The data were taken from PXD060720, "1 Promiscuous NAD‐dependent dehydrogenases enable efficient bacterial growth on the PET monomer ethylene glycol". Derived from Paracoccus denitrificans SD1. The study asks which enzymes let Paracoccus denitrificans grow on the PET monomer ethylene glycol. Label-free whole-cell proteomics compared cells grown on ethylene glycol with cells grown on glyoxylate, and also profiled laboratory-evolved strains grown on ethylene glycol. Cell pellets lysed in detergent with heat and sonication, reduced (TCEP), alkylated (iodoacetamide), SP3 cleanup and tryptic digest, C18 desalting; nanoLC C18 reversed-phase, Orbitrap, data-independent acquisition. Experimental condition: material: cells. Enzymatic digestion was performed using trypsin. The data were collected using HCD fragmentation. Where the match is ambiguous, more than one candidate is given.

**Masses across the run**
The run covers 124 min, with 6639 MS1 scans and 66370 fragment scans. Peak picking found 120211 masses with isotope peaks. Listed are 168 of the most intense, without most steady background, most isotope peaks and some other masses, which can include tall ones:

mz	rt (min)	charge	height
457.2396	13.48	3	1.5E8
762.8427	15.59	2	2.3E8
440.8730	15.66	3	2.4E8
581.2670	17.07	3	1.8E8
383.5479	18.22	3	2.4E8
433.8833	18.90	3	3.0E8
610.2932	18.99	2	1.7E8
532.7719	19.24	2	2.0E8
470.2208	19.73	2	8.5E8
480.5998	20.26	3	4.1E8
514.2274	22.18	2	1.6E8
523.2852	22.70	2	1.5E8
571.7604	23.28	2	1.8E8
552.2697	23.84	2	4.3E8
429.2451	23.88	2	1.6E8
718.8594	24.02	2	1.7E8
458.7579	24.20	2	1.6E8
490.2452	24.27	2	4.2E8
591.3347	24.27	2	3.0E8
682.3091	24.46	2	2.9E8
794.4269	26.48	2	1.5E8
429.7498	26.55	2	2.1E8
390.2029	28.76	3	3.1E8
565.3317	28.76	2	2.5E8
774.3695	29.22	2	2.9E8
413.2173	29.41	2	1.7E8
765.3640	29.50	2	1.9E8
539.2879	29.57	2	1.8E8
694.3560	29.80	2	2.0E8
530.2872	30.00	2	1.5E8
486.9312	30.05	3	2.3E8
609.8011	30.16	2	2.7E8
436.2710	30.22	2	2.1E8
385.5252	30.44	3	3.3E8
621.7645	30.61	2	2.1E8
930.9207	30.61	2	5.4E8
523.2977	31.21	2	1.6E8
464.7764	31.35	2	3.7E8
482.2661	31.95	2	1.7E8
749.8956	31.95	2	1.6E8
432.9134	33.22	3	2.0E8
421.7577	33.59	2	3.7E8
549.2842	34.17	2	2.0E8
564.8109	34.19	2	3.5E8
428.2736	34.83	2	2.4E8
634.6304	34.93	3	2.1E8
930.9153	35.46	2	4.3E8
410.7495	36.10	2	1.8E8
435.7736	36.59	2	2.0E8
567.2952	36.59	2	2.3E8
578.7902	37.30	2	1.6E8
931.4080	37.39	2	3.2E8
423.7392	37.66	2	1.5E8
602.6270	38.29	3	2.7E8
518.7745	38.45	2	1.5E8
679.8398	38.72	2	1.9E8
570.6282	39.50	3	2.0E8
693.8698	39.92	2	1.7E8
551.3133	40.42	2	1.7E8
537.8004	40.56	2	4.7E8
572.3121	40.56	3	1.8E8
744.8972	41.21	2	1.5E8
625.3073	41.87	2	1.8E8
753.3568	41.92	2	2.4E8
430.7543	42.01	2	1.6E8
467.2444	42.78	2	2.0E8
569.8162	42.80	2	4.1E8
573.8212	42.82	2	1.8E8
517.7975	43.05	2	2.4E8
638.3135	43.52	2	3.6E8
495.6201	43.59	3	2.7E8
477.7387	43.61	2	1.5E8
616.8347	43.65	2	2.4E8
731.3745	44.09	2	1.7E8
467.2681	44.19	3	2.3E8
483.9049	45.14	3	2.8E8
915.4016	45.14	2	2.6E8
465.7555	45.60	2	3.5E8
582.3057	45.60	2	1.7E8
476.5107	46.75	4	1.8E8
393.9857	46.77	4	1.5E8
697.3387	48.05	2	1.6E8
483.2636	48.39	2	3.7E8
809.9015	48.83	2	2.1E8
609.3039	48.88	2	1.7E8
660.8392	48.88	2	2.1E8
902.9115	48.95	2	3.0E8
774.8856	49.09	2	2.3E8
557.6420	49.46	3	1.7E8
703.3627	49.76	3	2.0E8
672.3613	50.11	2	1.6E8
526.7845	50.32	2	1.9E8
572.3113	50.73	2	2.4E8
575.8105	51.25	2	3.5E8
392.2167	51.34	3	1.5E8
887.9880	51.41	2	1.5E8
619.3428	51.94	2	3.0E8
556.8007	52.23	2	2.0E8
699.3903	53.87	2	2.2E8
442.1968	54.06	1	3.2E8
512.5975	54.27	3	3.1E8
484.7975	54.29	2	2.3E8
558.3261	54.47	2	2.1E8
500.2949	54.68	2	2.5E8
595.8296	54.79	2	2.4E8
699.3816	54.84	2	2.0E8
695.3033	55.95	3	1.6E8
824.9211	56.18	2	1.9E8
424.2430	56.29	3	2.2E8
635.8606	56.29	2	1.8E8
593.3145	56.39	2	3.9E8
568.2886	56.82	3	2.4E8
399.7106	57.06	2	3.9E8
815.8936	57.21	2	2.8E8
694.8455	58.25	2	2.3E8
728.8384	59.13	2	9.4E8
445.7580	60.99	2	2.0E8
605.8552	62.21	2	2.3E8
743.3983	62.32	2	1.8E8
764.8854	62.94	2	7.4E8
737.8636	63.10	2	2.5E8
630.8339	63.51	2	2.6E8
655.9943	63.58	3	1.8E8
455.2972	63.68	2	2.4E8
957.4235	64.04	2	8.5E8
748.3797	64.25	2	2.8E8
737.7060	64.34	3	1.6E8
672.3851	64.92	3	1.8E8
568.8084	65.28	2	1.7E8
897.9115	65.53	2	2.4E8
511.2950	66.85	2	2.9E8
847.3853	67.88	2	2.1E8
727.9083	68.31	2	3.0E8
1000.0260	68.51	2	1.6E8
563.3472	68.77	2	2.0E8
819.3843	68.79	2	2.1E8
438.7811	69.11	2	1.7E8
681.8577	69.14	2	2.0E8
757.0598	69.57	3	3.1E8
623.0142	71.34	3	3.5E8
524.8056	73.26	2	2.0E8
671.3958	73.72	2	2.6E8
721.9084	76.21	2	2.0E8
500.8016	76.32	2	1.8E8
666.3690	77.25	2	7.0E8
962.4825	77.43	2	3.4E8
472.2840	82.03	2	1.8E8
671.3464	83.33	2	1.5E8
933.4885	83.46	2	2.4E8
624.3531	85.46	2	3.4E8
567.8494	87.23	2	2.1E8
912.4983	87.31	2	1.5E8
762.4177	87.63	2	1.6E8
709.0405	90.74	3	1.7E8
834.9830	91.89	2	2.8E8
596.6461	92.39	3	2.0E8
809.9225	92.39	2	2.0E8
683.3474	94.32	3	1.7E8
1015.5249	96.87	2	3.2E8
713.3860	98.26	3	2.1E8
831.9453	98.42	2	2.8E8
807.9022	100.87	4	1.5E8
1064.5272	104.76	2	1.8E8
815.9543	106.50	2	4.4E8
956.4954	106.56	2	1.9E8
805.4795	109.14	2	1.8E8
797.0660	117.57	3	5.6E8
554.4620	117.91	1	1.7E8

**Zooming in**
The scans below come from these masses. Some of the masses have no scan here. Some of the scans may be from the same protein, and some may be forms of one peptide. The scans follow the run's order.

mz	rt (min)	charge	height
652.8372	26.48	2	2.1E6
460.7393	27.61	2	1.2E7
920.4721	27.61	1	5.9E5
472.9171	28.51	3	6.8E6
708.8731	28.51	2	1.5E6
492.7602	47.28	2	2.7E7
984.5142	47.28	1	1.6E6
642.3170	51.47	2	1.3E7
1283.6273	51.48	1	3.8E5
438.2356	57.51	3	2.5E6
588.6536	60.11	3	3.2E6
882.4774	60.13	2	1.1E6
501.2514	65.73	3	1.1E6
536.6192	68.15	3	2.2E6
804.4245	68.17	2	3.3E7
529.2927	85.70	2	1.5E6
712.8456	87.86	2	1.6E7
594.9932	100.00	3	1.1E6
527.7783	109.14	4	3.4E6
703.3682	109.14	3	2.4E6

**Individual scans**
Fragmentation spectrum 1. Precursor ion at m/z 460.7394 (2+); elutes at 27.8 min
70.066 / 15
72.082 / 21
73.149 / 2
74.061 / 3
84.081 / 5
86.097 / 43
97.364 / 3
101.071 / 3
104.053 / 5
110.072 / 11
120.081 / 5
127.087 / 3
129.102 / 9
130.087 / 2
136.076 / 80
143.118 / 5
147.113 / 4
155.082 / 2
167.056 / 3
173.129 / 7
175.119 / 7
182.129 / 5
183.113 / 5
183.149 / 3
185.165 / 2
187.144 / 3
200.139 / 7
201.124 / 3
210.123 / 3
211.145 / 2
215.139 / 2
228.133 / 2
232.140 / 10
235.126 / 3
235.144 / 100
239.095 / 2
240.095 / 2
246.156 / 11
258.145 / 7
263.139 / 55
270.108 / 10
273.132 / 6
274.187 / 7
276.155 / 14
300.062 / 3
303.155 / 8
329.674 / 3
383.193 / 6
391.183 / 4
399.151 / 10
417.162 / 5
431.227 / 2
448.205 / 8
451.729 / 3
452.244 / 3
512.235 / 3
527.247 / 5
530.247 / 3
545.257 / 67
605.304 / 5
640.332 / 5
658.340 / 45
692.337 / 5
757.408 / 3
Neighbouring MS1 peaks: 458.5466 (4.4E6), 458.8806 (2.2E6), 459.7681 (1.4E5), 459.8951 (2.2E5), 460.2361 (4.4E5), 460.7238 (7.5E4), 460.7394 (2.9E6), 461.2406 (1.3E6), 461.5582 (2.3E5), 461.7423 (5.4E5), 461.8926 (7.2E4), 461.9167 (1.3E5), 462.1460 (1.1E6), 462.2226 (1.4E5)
Top hit: YVLPGDEK - 99%
Peak annotations:
70.066 / 15 imm P
72.082 / 21 imm V
73.149 / 2 ?
74.061 / 3 ?
84.081 / 5 imm K-NH3
86.097 / 43 imm L/I
97.364 / 3 ?
101.071 / 3 ?
104.053 / 5 ?
110.072 / 11 ?
120.081 / 5 ?
127.087 / 3 int. PG-CO
129.102 / 9 y1-H2O
130.087 / 2 y1-NH3
136.076 / 80 imm Y
143.118 / 5 ?
147.113 / 4 y1
155.082 / 2 int. PG
167.056 / 3 ?
173.129 / 7 ?
175.119 / 7 ?
182.129 / 5 ?
183.113 / 5 ?
183.149 / 3 int. LP-CO
185.165 / 2 ?
187.144 / 3 ?
200.139 / 7 ?
201.124 / 3 ?
210.123 / 3 ?
211.145 / 2 int. LP
215.139 / 2 ?
228.133 / 2 ?
232.140 / 10 ?
235.126 / 3 ?
235.144 / 100 a2
239.095 / 2 ?
240.095 / 2 ?
246.156 / 11 ?
258.145 / 7 y2-H2O
263.139 / 55 b2
270.108 / 10 int. PGD
273.132 / 6 y5^2
274.187 / 7 ?
276.155 / 14 y2
300.062 / 3 ?
303.155 / 8 ?
329.674 / 3 y6^2
383.193 / 6 int. LPGD
391.183 / 4 y3
399.151 / 10 int. PGDE
417.162 / 5 ?
431.227 / 2 ?
448.205 / 8 y4
451.729 / 3 ?
452.244 / 3 ?
512.235 / 3 ?
527.247 / 5 y5-H2O
530.247 / 3 ?
545.257 / 67 y5
605.304 / 5 ?
640.332 / 5 y6-H2O
658.340 / 45 y6
692.337 / 5 ?
757.408 / 3 y7

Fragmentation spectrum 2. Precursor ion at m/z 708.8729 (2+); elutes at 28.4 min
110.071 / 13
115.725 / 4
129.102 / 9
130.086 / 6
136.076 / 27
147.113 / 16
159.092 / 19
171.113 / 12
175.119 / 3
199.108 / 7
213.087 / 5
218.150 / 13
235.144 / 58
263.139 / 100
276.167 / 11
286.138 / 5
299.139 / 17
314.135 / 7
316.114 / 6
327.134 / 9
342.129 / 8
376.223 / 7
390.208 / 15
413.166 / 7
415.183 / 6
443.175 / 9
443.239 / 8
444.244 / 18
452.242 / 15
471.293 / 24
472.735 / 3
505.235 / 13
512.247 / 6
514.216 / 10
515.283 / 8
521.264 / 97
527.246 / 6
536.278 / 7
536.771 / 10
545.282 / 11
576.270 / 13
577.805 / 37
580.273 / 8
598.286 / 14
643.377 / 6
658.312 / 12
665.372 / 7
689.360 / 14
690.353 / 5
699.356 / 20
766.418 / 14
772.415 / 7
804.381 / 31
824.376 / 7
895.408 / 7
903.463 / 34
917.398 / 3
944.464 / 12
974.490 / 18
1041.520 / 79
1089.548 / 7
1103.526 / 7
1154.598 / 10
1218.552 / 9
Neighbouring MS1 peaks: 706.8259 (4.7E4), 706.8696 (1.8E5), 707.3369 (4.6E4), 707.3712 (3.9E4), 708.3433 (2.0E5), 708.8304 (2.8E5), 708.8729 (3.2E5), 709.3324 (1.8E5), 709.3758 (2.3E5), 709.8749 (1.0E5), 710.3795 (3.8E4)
Relative to scan 1, the neutral mass is about 496.27 Da heavier. Recurring here: that scan's b2 and y1. Shifted by that mass, divided by the ion's charge: scan 1's y2 to 772.42 (y7 here), y4 to 944.46 (y9 here), y5 to 1041.52 (y10 here), y5^2 to 521.26 (y10^2 here), y6 to 1154.60 (y11 here).
Top hit: YVLPGDEKAPEAK - 99%
Peak annotations:
110.071 / 13 ?
115.725 / 4 ?
129.102 / 9 y1-H2O
130.086 / 6 y1-NH3
136.076 / 27 imm Y
147.113 / 16 y1
159.092 / 19 ?
171.113 / 12 ?
175.119 / 3 ?
199.108 / 7 ?
213.087 / 5 ?
218.150 / 13 y2
235.144 / 58 a2
263.139 / 100 b2
276.167 / 11 ?
286.138 / 5 ?
299.139 / 17 ?
314.135 / 7 ?
316.114 / 6 ?
327.134 / 9 ?
342.129 / 8 ?
376.223 / 7 b3
390.208 / 15 ?
413.166 / 7 ?
415.183 / 6 ?
443.175 / 9 ?
443.239 / 8 ?
444.244 / 18 y4
452.242 / 15 ?
471.293 / 24 ?
472.735 / 3 y9^2
505.235 / 13 ?
512.247 / 6 ?
514.216 / 10 ?
515.283 / 8 y5
521.264 / 97 y10^2
527.246 / 6 int. PGDEK
536.278 / 7 ?
536.771 / 10 ?
545.282 / 11 ?
576.270 / 13 ?
577.805 / 37 y11^2
580.273 / 8 ?
598.286 / 14 int. PGDEKA
643.377 / 6 y6
658.312 / 12 ?
665.372 / 7 ?
689.360 / 14 ?
690.353 / 5 ?
699.356 / 20 ?
766.418 / 14 ?
772.415 / 7 y7
804.381 / 31 ?
824.376 / 7 ?
895.408 / 7 ?
903.463 / 34 ?
917.398 / 3 ?
944.464 / 12 y9
974.490 / 18 ?
1041.520 / 79 y10
1089.548 / 7 ?
1103.526 / 7 ?
1154.598 / 10 y11
1218.552 / 9 ?

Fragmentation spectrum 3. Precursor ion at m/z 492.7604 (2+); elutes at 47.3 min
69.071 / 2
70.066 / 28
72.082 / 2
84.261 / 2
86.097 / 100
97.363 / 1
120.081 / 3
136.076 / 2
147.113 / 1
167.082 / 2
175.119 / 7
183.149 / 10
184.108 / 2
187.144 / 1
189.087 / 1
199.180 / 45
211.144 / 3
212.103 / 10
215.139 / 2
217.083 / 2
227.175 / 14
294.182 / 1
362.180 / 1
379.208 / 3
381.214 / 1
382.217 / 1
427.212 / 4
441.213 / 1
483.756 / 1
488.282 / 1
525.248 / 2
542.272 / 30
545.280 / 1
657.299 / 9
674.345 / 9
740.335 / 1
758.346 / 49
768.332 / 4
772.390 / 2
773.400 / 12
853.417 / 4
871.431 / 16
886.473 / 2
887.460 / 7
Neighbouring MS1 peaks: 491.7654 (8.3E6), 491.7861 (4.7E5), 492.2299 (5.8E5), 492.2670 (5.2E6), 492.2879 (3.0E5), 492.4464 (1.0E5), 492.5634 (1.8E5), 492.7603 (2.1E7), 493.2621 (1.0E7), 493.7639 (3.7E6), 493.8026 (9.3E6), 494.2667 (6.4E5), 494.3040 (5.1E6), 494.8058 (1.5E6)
Top hit: ILTDYGFR - 99%
Peak annotations:
69.071 / 2 ?
70.066 / 28 ?
72.082 / 2 ?
84.261 / 2 ?
86.097 / 100 imm L/I
97.363 / 1 ?
120.081 / 3 imm F
136.076 / 2 imm Y
147.113 / 1 ?
167.082 / 2 ?
175.119 / 7 y1
183.149 / 10 ?
184.108 / 2 ?
187.144 / 1 int. LT-CO
189.087 / 1 int. TD-CO
199.180 / 45 a2
211.144 / 3 ?
212.103 / 10 ?
215.139 / 2 int. LT
217.083 / 2 int. TD
227.175 / 14 b2
294.182 / 1 ?
362.180 / 1 y3-NH3
379.208 / 3 y3
381.214 / 1 ?
382.217 / 1 ?
427.212 / 4 y7-H2O^2
441.213 / 1 ?
483.756 / 1 p-H2O^2
488.282 / 1 ?
525.248 / 2 y4-NH3
542.272 / 30 y4
545.280 / 1 ?
657.299 / 9 y5
674.345 / 9 ?
740.335 / 1 y6-H2O
758.346 / 49 y6
768.332 / 4 ?
772.390 / 2 ?
773.400 / 12 ?
853.417 / 4 y7-H2O
871.431 / 16 y7
886.473 / 2 ?
887.460 / 7 ?

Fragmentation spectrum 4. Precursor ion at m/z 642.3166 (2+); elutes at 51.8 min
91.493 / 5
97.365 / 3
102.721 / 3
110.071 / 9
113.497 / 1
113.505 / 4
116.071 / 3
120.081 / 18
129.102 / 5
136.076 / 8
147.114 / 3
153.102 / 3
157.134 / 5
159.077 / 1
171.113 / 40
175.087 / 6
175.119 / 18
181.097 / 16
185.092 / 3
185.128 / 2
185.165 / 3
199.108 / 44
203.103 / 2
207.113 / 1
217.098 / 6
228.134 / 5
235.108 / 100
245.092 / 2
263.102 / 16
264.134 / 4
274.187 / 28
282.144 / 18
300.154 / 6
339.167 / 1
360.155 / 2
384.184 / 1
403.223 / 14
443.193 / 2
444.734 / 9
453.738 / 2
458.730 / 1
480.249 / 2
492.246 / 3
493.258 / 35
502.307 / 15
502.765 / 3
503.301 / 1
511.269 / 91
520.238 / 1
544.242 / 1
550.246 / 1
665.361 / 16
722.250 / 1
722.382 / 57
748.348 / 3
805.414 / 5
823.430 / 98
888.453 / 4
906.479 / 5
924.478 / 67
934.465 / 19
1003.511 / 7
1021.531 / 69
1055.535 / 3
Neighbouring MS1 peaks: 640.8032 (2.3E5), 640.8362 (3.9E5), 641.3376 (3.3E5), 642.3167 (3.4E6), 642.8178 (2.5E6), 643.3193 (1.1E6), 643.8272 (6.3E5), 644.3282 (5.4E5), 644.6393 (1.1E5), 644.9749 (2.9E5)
Top hit: DFPTTGYVEVR - 99%
Peak annotations:
91.493 / 5 ?
97.365 / 3 ?
102.721 / 3 ?
110.071 / 9 ?
113.497 / 1 ?
113.505 / 4 ?
116.071 / 3 ?
120.081 / 18 imm F
129.102 / 5 ?
136.076 / 8 imm Y
147.114 / 3 ?
153.102 / 3 ?
157.134 / 5 ?
159.077 / 1 int. TG
171.113 / 40 int. PT-CO
175.087 / 6 ?
175.119 / 18 y1
181.097 / 16 int. PT-H2O
185.092 / 3 int. TT-H2O
185.128 / 2 ?
185.165 / 3 ?
199.108 / 44 int. PT
203.103 / 2 int. TT
207.113 / 1 ?
217.098 / 6 ?
228.134 / 5 ?
235.108 / 100 a2
245.092 / 2 b2-H2O
263.102 / 16 b2
264.134 / 4 ?
274.187 / 28 y2
282.144 / 18 int. PTT-H2O
300.154 / 6 int. PTT
339.167 / 1 ?
360.155 / 2 b3
384.184 / 1 ?
403.223 / 14 ?
443.193 / 2 b4-H2O
444.734 / 9 ?
453.738 / 2 y8-H2O^2
458.730 / 1 ?
480.249 / 2 ?
492.246 / 3 ?
493.258 / 35 ?
502.307 / 15 ?
502.765 / 3 ?
503.301 / 1 ?
511.269 / 91 y9^2
520.238 / 1 int. PTTGY
544.242 / 1 b5-H2O
550.246 / 1 ?
665.361 / 16 y5
722.250 / 1 ?
722.382 / 57 y6
748.348 / 3 ?
805.414 / 5 y7-H2O
823.430 / 98 y7
888.453 / 4 ?
906.479 / 5 ?
924.478 / 67 y8
934.465 / 19 ?
1003.511 / 7 y9-H2O
1021.531 / 69 y9
1055.535 / 3 ?

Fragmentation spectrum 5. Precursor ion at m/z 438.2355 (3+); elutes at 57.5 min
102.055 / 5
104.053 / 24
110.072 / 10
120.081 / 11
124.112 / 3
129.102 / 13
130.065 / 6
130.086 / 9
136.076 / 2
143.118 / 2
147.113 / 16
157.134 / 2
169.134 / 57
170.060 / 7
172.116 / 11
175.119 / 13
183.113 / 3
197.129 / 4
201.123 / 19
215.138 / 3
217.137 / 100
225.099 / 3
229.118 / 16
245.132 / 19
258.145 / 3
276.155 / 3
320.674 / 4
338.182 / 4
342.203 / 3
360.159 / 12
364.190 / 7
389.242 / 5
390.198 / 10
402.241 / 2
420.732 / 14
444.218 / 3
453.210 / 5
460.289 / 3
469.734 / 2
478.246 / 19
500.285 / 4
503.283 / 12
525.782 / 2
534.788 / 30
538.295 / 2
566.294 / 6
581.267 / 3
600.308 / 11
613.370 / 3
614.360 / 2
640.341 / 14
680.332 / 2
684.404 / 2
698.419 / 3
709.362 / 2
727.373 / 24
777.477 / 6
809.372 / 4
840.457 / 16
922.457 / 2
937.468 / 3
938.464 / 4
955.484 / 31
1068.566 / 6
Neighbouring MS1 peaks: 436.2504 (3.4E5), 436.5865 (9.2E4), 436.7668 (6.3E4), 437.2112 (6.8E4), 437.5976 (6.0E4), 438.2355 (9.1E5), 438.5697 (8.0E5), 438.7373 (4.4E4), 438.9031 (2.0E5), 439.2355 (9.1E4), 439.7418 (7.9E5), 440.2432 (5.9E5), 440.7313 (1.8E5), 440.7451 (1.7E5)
Top hit: IMLDLSHLNEK - 99%
Peak annotations:
102.055 / 5 imm E
104.053 / 24 imm M
110.072 / 10 imm H
120.081 / 11 ?
124.112 / 3 ?
129.102 / 13 y1-H2O
130.065 / 6 ?
130.086 / 9 y1-NH3
136.076 / 2 ?
143.118 / 2 ?
147.113 / 16 y1
157.134 / 2 ?
169.134 / 57 ?
170.060 / 7 ?
172.116 / 11 ?
175.119 / 13 ?
183.113 / 3 int. LS-H2O
197.129 / 4 ?
201.123 / 19 int. LS
215.138 / 3 ?
217.137 / 100 a2
225.099 / 3 int. SH
229.118 / 16 int. LD
245.132 / 19 b2
258.145 / 3 y2-H2O
276.155 / 3 y2
320.674 / 4 y5^2
338.182 / 4 int. LSH
342.203 / 3 int. LDL
360.159 / 12 int. MLD
364.190 / 7 y6^2
389.242 / 5 ?
390.198 / 10 y3
402.241 / 2 ?
420.732 / 14 y7^2
444.218 / 3 ?
453.210 / 5 int. DLSH
460.289 / 3 ?
469.734 / 2 y8-NH3^2
478.246 / 19 y8^2
500.285 / 4 ?
503.283 / 12 y4
525.782 / 2 y9-H2O^2
534.788 / 30 y9^2
538.295 / 2 ?
566.294 / 6 ?
581.267 / 3 ?
600.308 / 11 y10^2
613.370 / 3 ?
614.360 / 2 ?
640.341 / 14 y5
680.332 / 2 ?
684.404 / 2 ?
698.419 / 3 ?
709.362 / 2 y6-H2O
727.373 / 24 y6
777.477 / 6 ?
809.372 / 4 ?
840.457 / 16 y7
922.457 / 2 ?
937.468 / 3 y8-H2O
938.464 / 4 y8-NH3
955.484 / 31 y8
1068.566 / 6 y9

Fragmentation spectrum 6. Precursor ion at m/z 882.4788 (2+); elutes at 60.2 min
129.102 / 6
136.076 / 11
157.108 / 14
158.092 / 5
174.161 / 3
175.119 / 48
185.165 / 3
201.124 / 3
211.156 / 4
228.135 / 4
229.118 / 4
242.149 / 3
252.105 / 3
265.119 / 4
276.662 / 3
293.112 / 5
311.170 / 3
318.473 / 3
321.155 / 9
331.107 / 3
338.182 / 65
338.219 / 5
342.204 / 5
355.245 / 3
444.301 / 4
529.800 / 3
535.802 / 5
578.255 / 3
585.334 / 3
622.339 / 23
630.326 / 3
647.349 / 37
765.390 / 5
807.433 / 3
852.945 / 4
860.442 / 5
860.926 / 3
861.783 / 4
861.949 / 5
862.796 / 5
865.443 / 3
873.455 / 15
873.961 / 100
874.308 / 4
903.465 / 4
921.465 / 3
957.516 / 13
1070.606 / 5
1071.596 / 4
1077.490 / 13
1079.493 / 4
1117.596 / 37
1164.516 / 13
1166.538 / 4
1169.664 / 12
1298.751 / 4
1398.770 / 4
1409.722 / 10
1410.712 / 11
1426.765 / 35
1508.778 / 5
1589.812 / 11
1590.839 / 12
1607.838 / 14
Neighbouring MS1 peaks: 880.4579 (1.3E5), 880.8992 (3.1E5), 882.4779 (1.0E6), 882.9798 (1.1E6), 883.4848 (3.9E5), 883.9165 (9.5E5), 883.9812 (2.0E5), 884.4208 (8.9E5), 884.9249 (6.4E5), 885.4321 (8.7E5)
Top hit: RVVYEPVNLVQEYR - 99%
Peak annotations:
129.102 / 6 ?
136.076 / 11 imm Y
157.108 / 14 y1-H2O
158.092 / 5 y1-NH3
174.161 / 3 ?
175.119 / 48 y1
185.165 / 3 ?
201.124 / 3 ?
211.156 / 4 ?
228.135 / 4 int. NL
229.118 / 4 ?
242.149 / 3 ?
252.105 / 3 ?
265.119 / 4 int. YE-CO
276.662 / 3 ?
293.112 / 5 int. YE
311.170 / 3 int. PVN
318.473 / 3 ?
321.155 / 9 y2-NH3
331.107 / 3 ?
338.182 / 65 y2
338.219 / 5 b3-NH3
342.204 / 5 ?
355.245 / 3 b3
444.301 / 4 ?
529.800 / 3 ?
535.802 / 5 b9^2
578.255 / 3 y4-NH3
585.334 / 3 b10^2
622.339 / 23 ?
630.326 / 3 b5-NH3
647.349 / 37 b5
765.390 / 5 ?
807.433 / 3 y6
852.945 / 4 ?
860.442 / 5 ?
860.926 / 3 ?
861.783 / 4 ?
861.949 / 5 ?
862.796 / 5 ?
865.443 / 3 ?
873.455 / 15 ?
873.961 / 100 p-NH3^2
874.308 / 4 ?
903.465 / 4 y7-H2O
921.465 / 3 y7
957.516 / 13 b8
1070.606 / 5 b9
1071.596 / 4 ?
1077.490 / 13 ?
1079.493 / 4 ?
1117.596 / 37 y9
1164.516 / 13 ?
1166.538 / 4 ?
1169.664 / 12 b10
1298.751 / 4 ?
1398.770 / 4 a12
1409.722 / 10 ?
1410.712 / 11 ?
1426.765 / 35 b12
1508.778 / 5 y12
1589.812 / 11 b13
1590.839 / 12 ?
1607.838 / 14 y13

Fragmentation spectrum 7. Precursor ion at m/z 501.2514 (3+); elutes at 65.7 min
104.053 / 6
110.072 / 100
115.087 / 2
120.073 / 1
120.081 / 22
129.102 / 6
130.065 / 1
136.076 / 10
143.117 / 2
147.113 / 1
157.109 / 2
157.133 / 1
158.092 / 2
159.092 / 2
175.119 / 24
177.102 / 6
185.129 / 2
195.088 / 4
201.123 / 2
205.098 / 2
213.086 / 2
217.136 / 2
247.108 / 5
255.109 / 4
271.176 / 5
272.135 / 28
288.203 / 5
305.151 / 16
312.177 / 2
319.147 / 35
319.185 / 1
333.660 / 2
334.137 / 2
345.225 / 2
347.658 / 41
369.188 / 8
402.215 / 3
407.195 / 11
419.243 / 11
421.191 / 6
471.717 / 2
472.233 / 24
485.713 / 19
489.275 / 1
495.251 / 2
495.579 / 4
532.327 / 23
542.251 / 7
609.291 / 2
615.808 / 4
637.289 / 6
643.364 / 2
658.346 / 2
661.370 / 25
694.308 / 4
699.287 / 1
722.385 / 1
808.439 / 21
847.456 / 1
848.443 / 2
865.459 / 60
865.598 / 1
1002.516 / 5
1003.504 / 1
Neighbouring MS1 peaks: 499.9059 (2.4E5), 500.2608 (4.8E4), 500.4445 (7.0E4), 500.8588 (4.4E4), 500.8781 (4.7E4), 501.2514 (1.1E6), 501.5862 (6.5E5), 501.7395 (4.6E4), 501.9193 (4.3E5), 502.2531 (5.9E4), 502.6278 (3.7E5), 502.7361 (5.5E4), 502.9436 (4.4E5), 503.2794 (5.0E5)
Top hit: RDPMHGFEIMLR - 99%
Peak annotations:
104.053 / 6 imm M
110.072 / 100 imm H
115.087 / 2 ?
120.073 / 1 ?
120.081 / 22 imm F
129.102 / 6 ?
130.065 / 1 ?
136.076 / 10 ?
143.117 / 2 ?
147.113 / 1 ?
157.109 / 2 y1-H2O
157.133 / 1 ?
158.092 / 2 y1-NH3
159.092 / 2 ?
175.119 / 24 y1
177.102 / 6 int. GF-CO
185.129 / 2 ?
195.088 / 4 int. HG
201.123 / 2 ?
205.098 / 2 int. GF
213.086 / 2 int. DP
217.136 / 2 ?
247.108 / 5 ?
255.109 / 4 b2-NH3
271.176 / 5 y2-NH3
272.135 / 28 b2
288.203 / 5 y2
305.151 / 16 ?
312.177 / 2 ?
319.147 / 35 b5^2
319.185 / 1 ?
333.660 / 2 ?
334.137 / 2 int. GFE
345.225 / 2 ?
347.658 / 41 b6^2
369.188 / 8 b3
402.215 / 3 y3-NH3
407.195 / 11 ?
419.243 / 11 y3
421.191 / 6 b7^2
471.717 / 2 ?
472.233 / 24 ?
485.713 / 19 b8^2
489.275 / 1 ?
495.251 / 2 p-H2O^3
495.579 / 4 p-NH3^3
532.327 / 23 y4
542.251 / 7 b9^2
609.291 / 2 a5
615.808 / 4 y10^2
637.289 / 6 b5
643.364 / 2 y5-H2O
658.346 / 2 ?
661.370 / 25 y5
694.308 / 4 b6
699.287 / 1 int. PMHGFE
722.385 / 1 ?
808.439 / 21 y6
847.456 / 1 y7-H2O
848.443 / 2 ?
865.459 / 60 y7
865.598 / 1 ?
1002.516 / 5 y8
1003.504 / 1 ?

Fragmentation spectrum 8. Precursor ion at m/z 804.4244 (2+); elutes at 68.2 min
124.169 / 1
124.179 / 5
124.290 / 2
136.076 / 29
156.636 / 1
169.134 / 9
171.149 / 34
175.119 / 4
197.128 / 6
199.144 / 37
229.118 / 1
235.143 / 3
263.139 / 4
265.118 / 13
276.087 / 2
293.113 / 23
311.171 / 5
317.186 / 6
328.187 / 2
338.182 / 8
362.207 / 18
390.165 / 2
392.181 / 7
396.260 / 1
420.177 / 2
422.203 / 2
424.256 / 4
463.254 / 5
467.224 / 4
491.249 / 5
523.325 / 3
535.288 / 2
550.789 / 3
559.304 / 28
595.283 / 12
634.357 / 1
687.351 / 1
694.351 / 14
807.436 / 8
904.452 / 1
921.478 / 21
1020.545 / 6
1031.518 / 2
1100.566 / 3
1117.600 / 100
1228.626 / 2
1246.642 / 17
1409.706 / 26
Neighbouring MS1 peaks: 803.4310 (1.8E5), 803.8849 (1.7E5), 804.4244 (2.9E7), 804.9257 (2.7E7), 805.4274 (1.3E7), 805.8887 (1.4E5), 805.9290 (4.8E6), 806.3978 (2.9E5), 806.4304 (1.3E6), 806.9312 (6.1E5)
Compared with scan 6, this peptide measures about 156.11 Da lighter. Recurring here: that scan's y1, y2, y6, y7 and y9. Shifted by that mass: that scan's b5 to 491.25 (b4 here).
Top hit: VVYEPVNLVQEYR - 99%
Peak annotations:
124.169 / 1 ?
124.179 / 5 ?
124.290 / 2 ?
136.076 / 29 imm Y
156.636 / 1 ?
169.134 / 9 int. PV-CO
171.149 / 34 a2
175.119 / 4 y1
197.128 / 6 int. PV
199.144 / 37 b2
229.118 / 1 ?
235.143 / 3 int. VY-CO
263.139 / 4 int. VY
265.118 / 13 int. YE-CO
276.087 / 2 ?
293.113 / 23 int. YE
311.171 / 5 int. PVN
317.186 / 6 ?
328.187 / 2 ?
338.182 / 8 y2
362.207 / 18 b3
390.165 / 2 int. YEP
392.181 / 7 int. VYE
396.260 / 1 ?
420.177 / 2 ?
422.203 / 2 ?
424.256 / 4 int. PVNL
463.254 / 5 a4
467.224 / 4 y3
491.249 / 5 b4
523.325 / 3 int. PVNLV
535.288 / 2 ?
550.789 / 3 y9-NH3^2
559.304 / 28 y9^2
595.283 / 12 y4
634.357 / 1 ?
687.351 / 1 ?
694.351 / 14 y5
807.436 / 8 y6
904.452 / 1 y7-NH3
921.478 / 21 y7
1020.545 / 6 y8
1031.518 / 2 ?
1100.566 / 3 y9-NH3
1117.600 / 100 y9
1228.626 / 2 y10-H2O
1246.642 / 17 y10
1409.706 / 26 y11

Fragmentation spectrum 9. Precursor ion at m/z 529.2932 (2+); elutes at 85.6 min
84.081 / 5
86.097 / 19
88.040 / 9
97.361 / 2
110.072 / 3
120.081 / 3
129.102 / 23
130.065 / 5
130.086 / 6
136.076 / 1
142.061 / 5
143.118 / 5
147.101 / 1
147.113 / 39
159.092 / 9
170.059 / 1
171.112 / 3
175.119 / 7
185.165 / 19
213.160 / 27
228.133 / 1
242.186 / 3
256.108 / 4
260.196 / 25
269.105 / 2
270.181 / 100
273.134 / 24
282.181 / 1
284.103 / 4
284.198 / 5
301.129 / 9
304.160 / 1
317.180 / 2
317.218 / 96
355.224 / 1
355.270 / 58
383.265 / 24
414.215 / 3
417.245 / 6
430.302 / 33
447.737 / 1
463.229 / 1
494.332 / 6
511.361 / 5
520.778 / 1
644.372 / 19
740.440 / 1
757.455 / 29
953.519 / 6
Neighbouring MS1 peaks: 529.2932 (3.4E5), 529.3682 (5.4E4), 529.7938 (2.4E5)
Top hit: NWLNLLER - 99%
Peak annotations:
84.081 / 5 ?
86.097 / 19 imm L/I
88.040 / 9 ?
97.361 / 2 ?
110.072 / 3 ?
120.081 / 3 ?
129.102 / 23 ?
130.065 / 5 ?
130.086 / 6 ?
136.076 / 1 ?
142.061 / 5 ?
143.118 / 5 ?
147.101 / 1 ?
147.113 / 39 ?
159.092 / 9 imm W
170.059 / 1 ?
171.112 / 3 ?
175.119 / 7 y1
185.165 / 19 ?
213.160 / 27 ?
228.133 / 1 ?
242.186 / 3 ?
256.108 / 4 ?
260.196 / 25 ?
269.105 / 2 ?
270.181 / 100 ?
273.134 / 24 a2
282.181 / 1 ?
284.103 / 4 b2-NH3
284.198 / 5 ?
301.129 / 9 b2
304.160 / 1 y2
317.180 / 2 ?
317.218 / 96 ?
355.224 / 1 ?
355.270 / 58 ?
383.265 / 24 ?
414.215 / 3 b3
417.245 / 6 y3
430.302 / 33 ?
447.737 / 1 ?
463.229 / 1 ?
494.332 / 6 ?
511.361 / 5 ?
520.778 / 1 p-NH3^2
644.372 / 19 y5
740.440 / 1 ?
757.455 / 29 y6
953.519 / 6 ?

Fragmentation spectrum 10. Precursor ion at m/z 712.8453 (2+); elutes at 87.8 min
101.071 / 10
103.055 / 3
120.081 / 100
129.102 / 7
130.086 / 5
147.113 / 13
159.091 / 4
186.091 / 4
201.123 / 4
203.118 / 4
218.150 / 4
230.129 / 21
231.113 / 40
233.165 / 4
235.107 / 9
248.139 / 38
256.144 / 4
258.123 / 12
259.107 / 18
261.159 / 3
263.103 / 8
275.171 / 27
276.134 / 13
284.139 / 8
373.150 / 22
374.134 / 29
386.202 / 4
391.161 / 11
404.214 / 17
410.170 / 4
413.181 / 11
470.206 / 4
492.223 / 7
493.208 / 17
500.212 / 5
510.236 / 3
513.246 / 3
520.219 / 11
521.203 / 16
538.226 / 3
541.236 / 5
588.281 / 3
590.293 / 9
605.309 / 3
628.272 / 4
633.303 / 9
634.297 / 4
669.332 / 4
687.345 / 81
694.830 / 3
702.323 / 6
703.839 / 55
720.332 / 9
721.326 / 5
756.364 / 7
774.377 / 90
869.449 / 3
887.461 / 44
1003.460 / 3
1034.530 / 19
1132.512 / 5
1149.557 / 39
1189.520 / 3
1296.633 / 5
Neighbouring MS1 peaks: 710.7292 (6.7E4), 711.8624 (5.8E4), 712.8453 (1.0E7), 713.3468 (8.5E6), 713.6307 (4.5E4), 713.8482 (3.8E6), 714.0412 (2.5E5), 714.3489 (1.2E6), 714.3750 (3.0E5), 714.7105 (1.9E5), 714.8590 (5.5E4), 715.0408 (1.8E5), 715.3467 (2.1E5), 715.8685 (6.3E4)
Top hit: QFDFLSPWEGAK - 99%
Peak annotations:
101.071 / 10 a1
103.055 / 3 ?
120.081 / 100 imm F
129.102 / 7 y1-H2O
130.086 / 5 y1-NH3
147.113 / 13 y1
159.091 / 4 imm W
186.091 / 4 ?
201.123 / 4 y2-NH3
203.118 / 4 ?
218.150 / 4 y2
230.129 / 21 ?
231.113 / 40 ?
233.165 / 4 int. FL-CO
235.107 / 9 int. FD-CO
248.139 / 38 a2
256.144 / 4 int. PW-CO
258.123 / 12 b2-H2O
259.107 / 18 b2-NH3
261.159 / 3 int. FL
263.103 / 8 int. FD
275.171 / 27 y3
276.134 / 13 b2
284.139 / 8 int. PW
373.150 / 22 b3-H2O
374.134 / 29 b3-NH3
386.202 / 4 y4-H2O
391.161 / 11 b3
404.214 / 17 y4
410.170 / 4 int. FDF
413.181 / 11 int. PWE
470.206 / 4 int. PWEG
492.223 / 7 ?
493.208 / 17 ?
500.212 / 5 int. SPWE
510.236 / 3 a4
513.246 / 3 ?
520.219 / 11 b4-H2O
521.203 / 16 b4-NH3
538.226 / 3 b4
541.236 / 5 ?
588.281 / 3 ?
590.293 / 9 y5
605.309 / 3 ?
628.272 / 4 ?
633.303 / 9 b5-H2O
634.297 / 4 ?
669.332 / 4 y6-H2O
687.345 / 81 y6
694.830 / 3 ?
702.323 / 6 ?
703.839 / 55 p-H2O^2
720.332 / 9 b6-H2O
721.326 / 5 b6-NH3
756.364 / 7 y7-H2O
774.377 / 90 y7
869.449 / 3 y8-H2O
887.461 / 44 y8
1003.460 / 3 b8-H2O
1034.530 / 19 y9
1132.512 / 5 b9-H2O
1149.557 / 39 y10
1189.520 / 3 b10-H2O
1296.633 / 5 y11

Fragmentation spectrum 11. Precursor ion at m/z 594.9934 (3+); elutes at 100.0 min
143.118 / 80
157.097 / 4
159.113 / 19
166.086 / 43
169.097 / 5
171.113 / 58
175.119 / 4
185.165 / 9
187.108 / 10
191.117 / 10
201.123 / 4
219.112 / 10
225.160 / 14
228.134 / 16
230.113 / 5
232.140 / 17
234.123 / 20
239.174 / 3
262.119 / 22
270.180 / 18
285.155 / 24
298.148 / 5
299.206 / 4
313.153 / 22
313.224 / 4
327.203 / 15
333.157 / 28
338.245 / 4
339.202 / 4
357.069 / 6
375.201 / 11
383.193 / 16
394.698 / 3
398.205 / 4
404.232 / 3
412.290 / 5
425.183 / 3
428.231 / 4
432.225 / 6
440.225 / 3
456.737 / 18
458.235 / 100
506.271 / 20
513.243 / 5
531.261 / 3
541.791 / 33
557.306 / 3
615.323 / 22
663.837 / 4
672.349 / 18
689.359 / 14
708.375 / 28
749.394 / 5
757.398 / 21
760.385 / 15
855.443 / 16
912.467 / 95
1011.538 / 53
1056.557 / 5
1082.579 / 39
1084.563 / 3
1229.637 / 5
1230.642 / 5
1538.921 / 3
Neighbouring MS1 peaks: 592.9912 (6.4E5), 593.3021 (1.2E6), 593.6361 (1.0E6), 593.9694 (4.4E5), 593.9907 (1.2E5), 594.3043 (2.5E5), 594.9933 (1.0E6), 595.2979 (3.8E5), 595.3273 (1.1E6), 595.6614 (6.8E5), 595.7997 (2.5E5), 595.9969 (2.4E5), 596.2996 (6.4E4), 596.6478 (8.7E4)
Top hit: GLVGLNFAVGFLHPEGR - 99%
Peak annotations:
143.118 / 80 a2
157.097 / 4 int. VG
159.113 / 19 ?
166.086 / 43 ?
169.097 / 5 ?
171.113 / 58 b2
175.119 / 4 y1
185.165 / 9 ?
187.108 / 10 ?
191.117 / 10 int. FA-CO
201.123 / 4 ?
219.112 / 10 int. FA
225.160 / 14 ?
228.134 / 16 int. LN
230.113 / 5 ?
232.140 / 17 y2
234.123 / 20 int. NF-CO
239.174 / 3 ?
262.119 / 22 int. NF
270.180 / 18 b3
285.155 / 24 int. GLN
298.148 / 5 y5^2
299.206 / 4 a4
313.153 / 22 ?
313.224 / 4 ?
327.203 / 15 b4
333.157 / 28 int. NFA
338.245 / 4 ?
339.202 / 4 ?
357.069 / 6 ?
375.201 / 11 int. LNF
383.193 / 16 ?
394.698 / 3 ?
398.205 / 4 ?
404.232 / 3 ?
412.290 / 5 ?
425.183 / 3 ?
428.231 / 4 y7^2
432.225 / 6 int. GLNF
440.225 / 3 y4-H2O
456.737 / 18 y8^2
458.235 / 100 y4
506.271 / 20 y9^2
513.243 / 5 ?
531.261 / 3 ?
541.791 / 33 y10^2
557.306 / 3 ?
615.323 / 22 y11^2
663.837 / 4 y12-NH3^2
672.349 / 18 y12^2
689.359 / 14 ?
708.375 / 28 y6
749.394 / 5 ?
757.398 / 21 y14^2
760.385 / 15 ?
855.443 / 16 y7
912.467 / 95 y8
1011.538 / 53 y9
1056.557 / 5 ?
1082.579 / 39 y10
1084.563 / 3 ?
1229.637 / 5 y11
1230.642 / 5 y11 iso1
1538.921 / 3 ?

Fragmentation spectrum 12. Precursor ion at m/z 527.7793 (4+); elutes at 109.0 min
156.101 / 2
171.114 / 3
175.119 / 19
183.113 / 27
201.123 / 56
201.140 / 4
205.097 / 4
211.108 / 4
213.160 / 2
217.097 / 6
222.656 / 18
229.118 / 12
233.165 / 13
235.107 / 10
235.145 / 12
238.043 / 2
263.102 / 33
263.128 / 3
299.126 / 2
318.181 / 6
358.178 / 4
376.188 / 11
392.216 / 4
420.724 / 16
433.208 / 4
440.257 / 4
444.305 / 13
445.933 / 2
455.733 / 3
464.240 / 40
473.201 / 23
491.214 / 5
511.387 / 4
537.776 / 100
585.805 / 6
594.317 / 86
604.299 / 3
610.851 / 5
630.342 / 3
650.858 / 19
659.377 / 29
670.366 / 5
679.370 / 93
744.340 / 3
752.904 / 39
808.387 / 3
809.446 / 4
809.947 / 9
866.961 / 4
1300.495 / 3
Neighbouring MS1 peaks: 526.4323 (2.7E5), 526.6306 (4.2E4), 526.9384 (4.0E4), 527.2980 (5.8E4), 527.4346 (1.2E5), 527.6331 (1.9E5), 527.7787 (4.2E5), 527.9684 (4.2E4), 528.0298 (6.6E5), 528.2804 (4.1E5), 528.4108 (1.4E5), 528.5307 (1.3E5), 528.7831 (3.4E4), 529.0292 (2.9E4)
Top hit: EVFDLFGILFSGHSDLRR - 99%
Peak annotations:
156.101 / 2 ?
171.114 / 3 int. GI
175.119 / 19 y1
183.113 / 27 ?
201.123 / 56 a2
201.140 / 4 ?
205.097 / 4 int. FG
211.108 / 4 b2-H2O
213.160 / 2 ?
217.097 / 6 int. FS-H2O
222.656 / 18 y3^2
229.118 / 12 b2
233.165 / 13 ?
235.107 / 10 int. FS
235.145 / 12 ?
238.043 / 2 ?
263.102 / 33 int. FD
263.128 / 3 ?
299.126 / 2 ?
318.181 / 6 int. LFG
358.178 / 4 b3-H2O
376.188 / 11 b3
392.216 / 4 y6^2
420.724 / 16 y7^2
433.208 / 4 int. DLFG
440.257 / 4 ?
444.305 / 13 y3
445.933 / 2 ?
455.733 / 3 y8-NH3^2
464.240 / 40 y8^2
473.201 / 23 b4-H2O
491.214 / 5 b4
511.387 / 4 ?
537.776 / 100 y9^2
585.805 / 6 y10-NH3^2
594.317 / 86 y10^2
604.299 / 3 b5
610.851 / 5 ?
630.342 / 3 ?
650.858 / 19 y11^2
659.377 / 29 ?
670.366 / 5 y12-H2O^2
679.370 / 93 y12^2
744.340 / 3 ?
752.904 / 39 y13^2
808.387 / 3 b7
809.446 / 4 y14^2
809.947 / 9 ?
866.961 / 4 y15^2
1300.495 / 3 ?

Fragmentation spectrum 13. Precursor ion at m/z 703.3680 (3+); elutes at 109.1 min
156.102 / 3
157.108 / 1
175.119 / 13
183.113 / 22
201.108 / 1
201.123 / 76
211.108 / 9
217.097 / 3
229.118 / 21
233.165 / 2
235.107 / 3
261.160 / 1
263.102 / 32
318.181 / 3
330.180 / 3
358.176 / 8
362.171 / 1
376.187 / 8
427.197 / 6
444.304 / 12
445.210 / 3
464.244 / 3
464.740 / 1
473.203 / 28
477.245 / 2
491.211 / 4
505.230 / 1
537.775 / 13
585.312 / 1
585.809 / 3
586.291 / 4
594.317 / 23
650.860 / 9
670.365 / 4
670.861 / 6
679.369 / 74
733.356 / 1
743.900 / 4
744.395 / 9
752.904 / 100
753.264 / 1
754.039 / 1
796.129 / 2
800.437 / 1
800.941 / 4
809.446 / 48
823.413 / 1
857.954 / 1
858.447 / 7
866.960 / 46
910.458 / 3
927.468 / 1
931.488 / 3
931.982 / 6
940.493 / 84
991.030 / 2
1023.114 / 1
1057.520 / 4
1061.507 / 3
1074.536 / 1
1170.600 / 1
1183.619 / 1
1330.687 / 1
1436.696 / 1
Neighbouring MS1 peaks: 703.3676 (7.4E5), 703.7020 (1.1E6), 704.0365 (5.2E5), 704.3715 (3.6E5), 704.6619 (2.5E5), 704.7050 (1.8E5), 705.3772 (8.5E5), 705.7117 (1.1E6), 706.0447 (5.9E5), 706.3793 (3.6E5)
The same neutral mass as scan 12, in a different charge state and at about the same time. The peaks in common include scan 12's y8^2, y9^2, y10^2, y11^2, y12^2, y13^2, y14^2 and y15^2.
Top hit: EVFDLFGILFSGHSDLRR - 99%
Peak annotations:
156.102 / 3 ?
157.108 / 1 y1-H2O
175.119 / 13 y1
183.113 / 22 ?
201.108 / 1 ?
201.123 / 76 a2
211.108 / 9 b2-H2O
217.097 / 3 int. FS-H2O
229.118 / 21 b2
233.165 / 2 int. LF-CO
235.107 / 3 int. FS
261.160 / 1 int. LF
263.102 / 32 int. FD
318.181 / 3 int. LFG
330.180 / 3 ?
358.176 / 8 b3-H2O
362.171 / 1 int. VFD
376.187 / 8 b3
427.197 / 6 ?
444.304 / 12 y3
445.210 / 3 ?
464.244 / 3 y8^2
464.740 / 1 ?
473.203 / 28 b4-H2O
477.245 / 2 ?
491.211 / 4 b4
505.230 / 1 ?
537.775 / 13 y9^2
585.312 / 1 y10-H2O^2
585.809 / 3 y10-NH3^2
586.291 / 4 b5-H2O
594.317 / 23 y10^2
650.860 / 9 y11^2
670.365 / 4 y12-H2O^2
670.861 / 6 y12-NH3^2
679.369 / 74 y12^2
733.356 / 1 b6-H2O
743.900 / 4 y13-H2O^2
744.395 / 9 y13-NH3^2
752.904 / 100 y13^2
753.264 / 1 ?
754.039 / 1 ?
796.129 / 2 ?
800.437 / 1 y14-H2O^2
800.941 / 4 ?
809.446 / 48 y14^2
823.413 / 1 y7-NH3
857.954 / 1 y15-H2O^2
858.447 / 7 y15-NH3^2
866.960 / 46 y15^2
910.458 / 3 ?
927.468 / 1 y8
931.488 / 3 y16-H2O^2
931.982 / 6 y16-NH3^2
940.493 / 84 y16^2
991.030 / 2 ?
1023.114 / 1 ?
1057.520 / 4 y9-NH3
1061.507 / 3 ?
1074.536 / 1 y9
1170.600 / 1 y10-NH3
1183.619 / 1 ?
1330.687 / 1 ?
1436.696 / 1 ?

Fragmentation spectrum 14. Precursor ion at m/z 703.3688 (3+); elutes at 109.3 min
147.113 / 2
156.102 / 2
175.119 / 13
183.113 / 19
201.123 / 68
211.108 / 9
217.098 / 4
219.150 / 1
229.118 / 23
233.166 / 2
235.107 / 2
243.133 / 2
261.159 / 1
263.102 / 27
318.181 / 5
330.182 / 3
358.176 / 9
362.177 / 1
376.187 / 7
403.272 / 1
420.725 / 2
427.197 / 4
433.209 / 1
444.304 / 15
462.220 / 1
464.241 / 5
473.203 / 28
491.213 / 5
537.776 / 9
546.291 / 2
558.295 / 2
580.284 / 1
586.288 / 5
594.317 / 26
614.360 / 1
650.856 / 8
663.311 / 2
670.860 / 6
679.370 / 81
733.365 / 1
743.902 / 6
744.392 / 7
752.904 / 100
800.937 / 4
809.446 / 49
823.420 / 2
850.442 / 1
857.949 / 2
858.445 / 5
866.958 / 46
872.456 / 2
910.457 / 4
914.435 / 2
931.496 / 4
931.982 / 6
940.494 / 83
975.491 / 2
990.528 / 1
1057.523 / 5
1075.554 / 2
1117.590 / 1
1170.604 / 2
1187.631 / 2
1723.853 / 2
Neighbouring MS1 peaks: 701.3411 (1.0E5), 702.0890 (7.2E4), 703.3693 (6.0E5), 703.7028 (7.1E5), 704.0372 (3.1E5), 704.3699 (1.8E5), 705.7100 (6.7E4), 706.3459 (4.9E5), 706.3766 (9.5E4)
The same precursor as scan 13 and at about the same time. Shared peaks include scan 13's y9^2, y10^2, y11^2, y12^2, y13^2, y14^2, y15^2 and y16^2.
Top hit: EVFDLFGILFSGHSDLRR - 99%
Peak annotations:
147.113 / 2 ?
156.102 / 2 ?
175.119 / 13 y1
183.113 / 19 ?
201.123 / 68 a2
211.108 / 9 b2-H2O
217.098 / 4 int. FS-H2O
219.150 / 1 ?
229.118 / 23 b2
233.166 / 2 int. LF-CO
235.107 / 2 int. FS
243.133 / 2 ?
261.159 / 1 int. LF
263.102 / 27 int. FD
318.181 / 5 int. LFG
330.182 / 3 ?
358.176 / 9 b3-H2O
362.177 / 1 ?
376.187 / 7 b3
403.272 / 1 ?
420.725 / 2 y7^2
427.197 / 4 ?
433.209 / 1 int. DLFG
444.304 / 15 y3
462.220 / 1 ?
464.241 / 5 y8^2
473.203 / 28 b4-H2O
491.213 / 5 b4
537.776 / 9 y9^2
546.291 / 2 ?
558.295 / 2 ?
580.284 / 1 ?
586.288 / 5 b5-H2O
594.317 / 26 y10^2
614.360 / 1 ?
650.856 / 8 y11^2
663.311 / 2 ?
670.860 / 6 y12-NH3^2
679.370 / 81 y12^2
733.365 / 1 ?
743.902 / 6 y13-H2O^2
744.392 / 7 y13-NH3^2
752.904 / 100 y13^2
800.937 / 4 y14-NH3^2
809.446 / 49 y14^2
823.420 / 2 y7-NH3
850.442 / 1 ?
857.949 / 2 y15-H2O^2
858.445 / 5 y15-NH3^2
866.958 / 46 y15^2
872.456 / 2 ?
910.457 / 4 y8-NH3
914.435 / 2 ?
931.496 / 4 y16-H2O^2
931.982 / 6 y16-NH3^2
940.494 / 83 y16^2
975.491 / 2 ?
990.528 / 1 ?
1057.523 / 5 y9-NH3
1075.554 / 2 ?
1117.590 / 1 ?
1170.604 / 2 y10-NH3
1187.631 / 2 y10
1723.853 / 2 ?

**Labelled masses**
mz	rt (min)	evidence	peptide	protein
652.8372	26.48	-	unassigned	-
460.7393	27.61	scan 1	YVLPGDEK	nqo5
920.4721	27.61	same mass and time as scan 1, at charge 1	YVLPGDEK	nqo5
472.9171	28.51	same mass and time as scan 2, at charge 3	YVLPGDEKAPEAK	nqo5
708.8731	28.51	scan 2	YVLPGDEKAPEAK	nqo5
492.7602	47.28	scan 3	ILTDYGFR	nqo5
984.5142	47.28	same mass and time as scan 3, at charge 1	ILTDYGFR	nqo5
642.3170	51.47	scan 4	DFPTTGYVEVR	nqo5
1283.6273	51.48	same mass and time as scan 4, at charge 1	DFPTTGYVEVR	nqo5
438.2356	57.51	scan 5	IMLDLSHLNEK	Dipeptidase AC, Metallo peptidase, MEROPS family M19 (A1B1L5)
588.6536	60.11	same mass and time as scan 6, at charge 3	RVVYEPVNLVQEYR	nqo5
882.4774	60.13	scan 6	RVVYEPVNLVQEYR	nqo5
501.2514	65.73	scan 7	RDPMHGFEIMLR	Dipeptidase AC, Metallo peptidase, MEROPS family M19 (A1B1L5)
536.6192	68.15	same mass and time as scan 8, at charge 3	VVYEPVNLVQEYR	nqo5
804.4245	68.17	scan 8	VVYEPVNLVQEYR	nqo5
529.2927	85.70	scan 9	NWLNLLER	Dipeptidase AC, Metallo peptidase, MEROPS family M19 (A1B1L5)
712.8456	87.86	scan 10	QFDFLSPWEGAK	nqo5
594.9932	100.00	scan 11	GLVGLNFAVGFLHPEGR	Dipeptidase AC, Metallo peptidase, MEROPS family M19 (A1B1L5)
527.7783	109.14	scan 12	EVFDLFGILFSGHSDLRR	nqo5
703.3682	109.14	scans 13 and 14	EVFDLFGILFSGHSDLRR	nqo5

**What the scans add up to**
- Scans 1, 2, 3, 4, 6, 8, 10, 12, 13 and 14: 8 peptides of NADH-quinone oxidoreductase chain 5 (nqo5, P29917). These scans cover residues 119-144, 151-161 and 168-206 of its 207 residues.
- Scans 5, 7, 9 and 11: 4 peptides of Dipeptidase AC, Metallo peptidase, MEROPS family M19 (Pden_1304, A1B1L5). These scans cover residues 198-208, 251-279 and 338-345 of its 349 residues.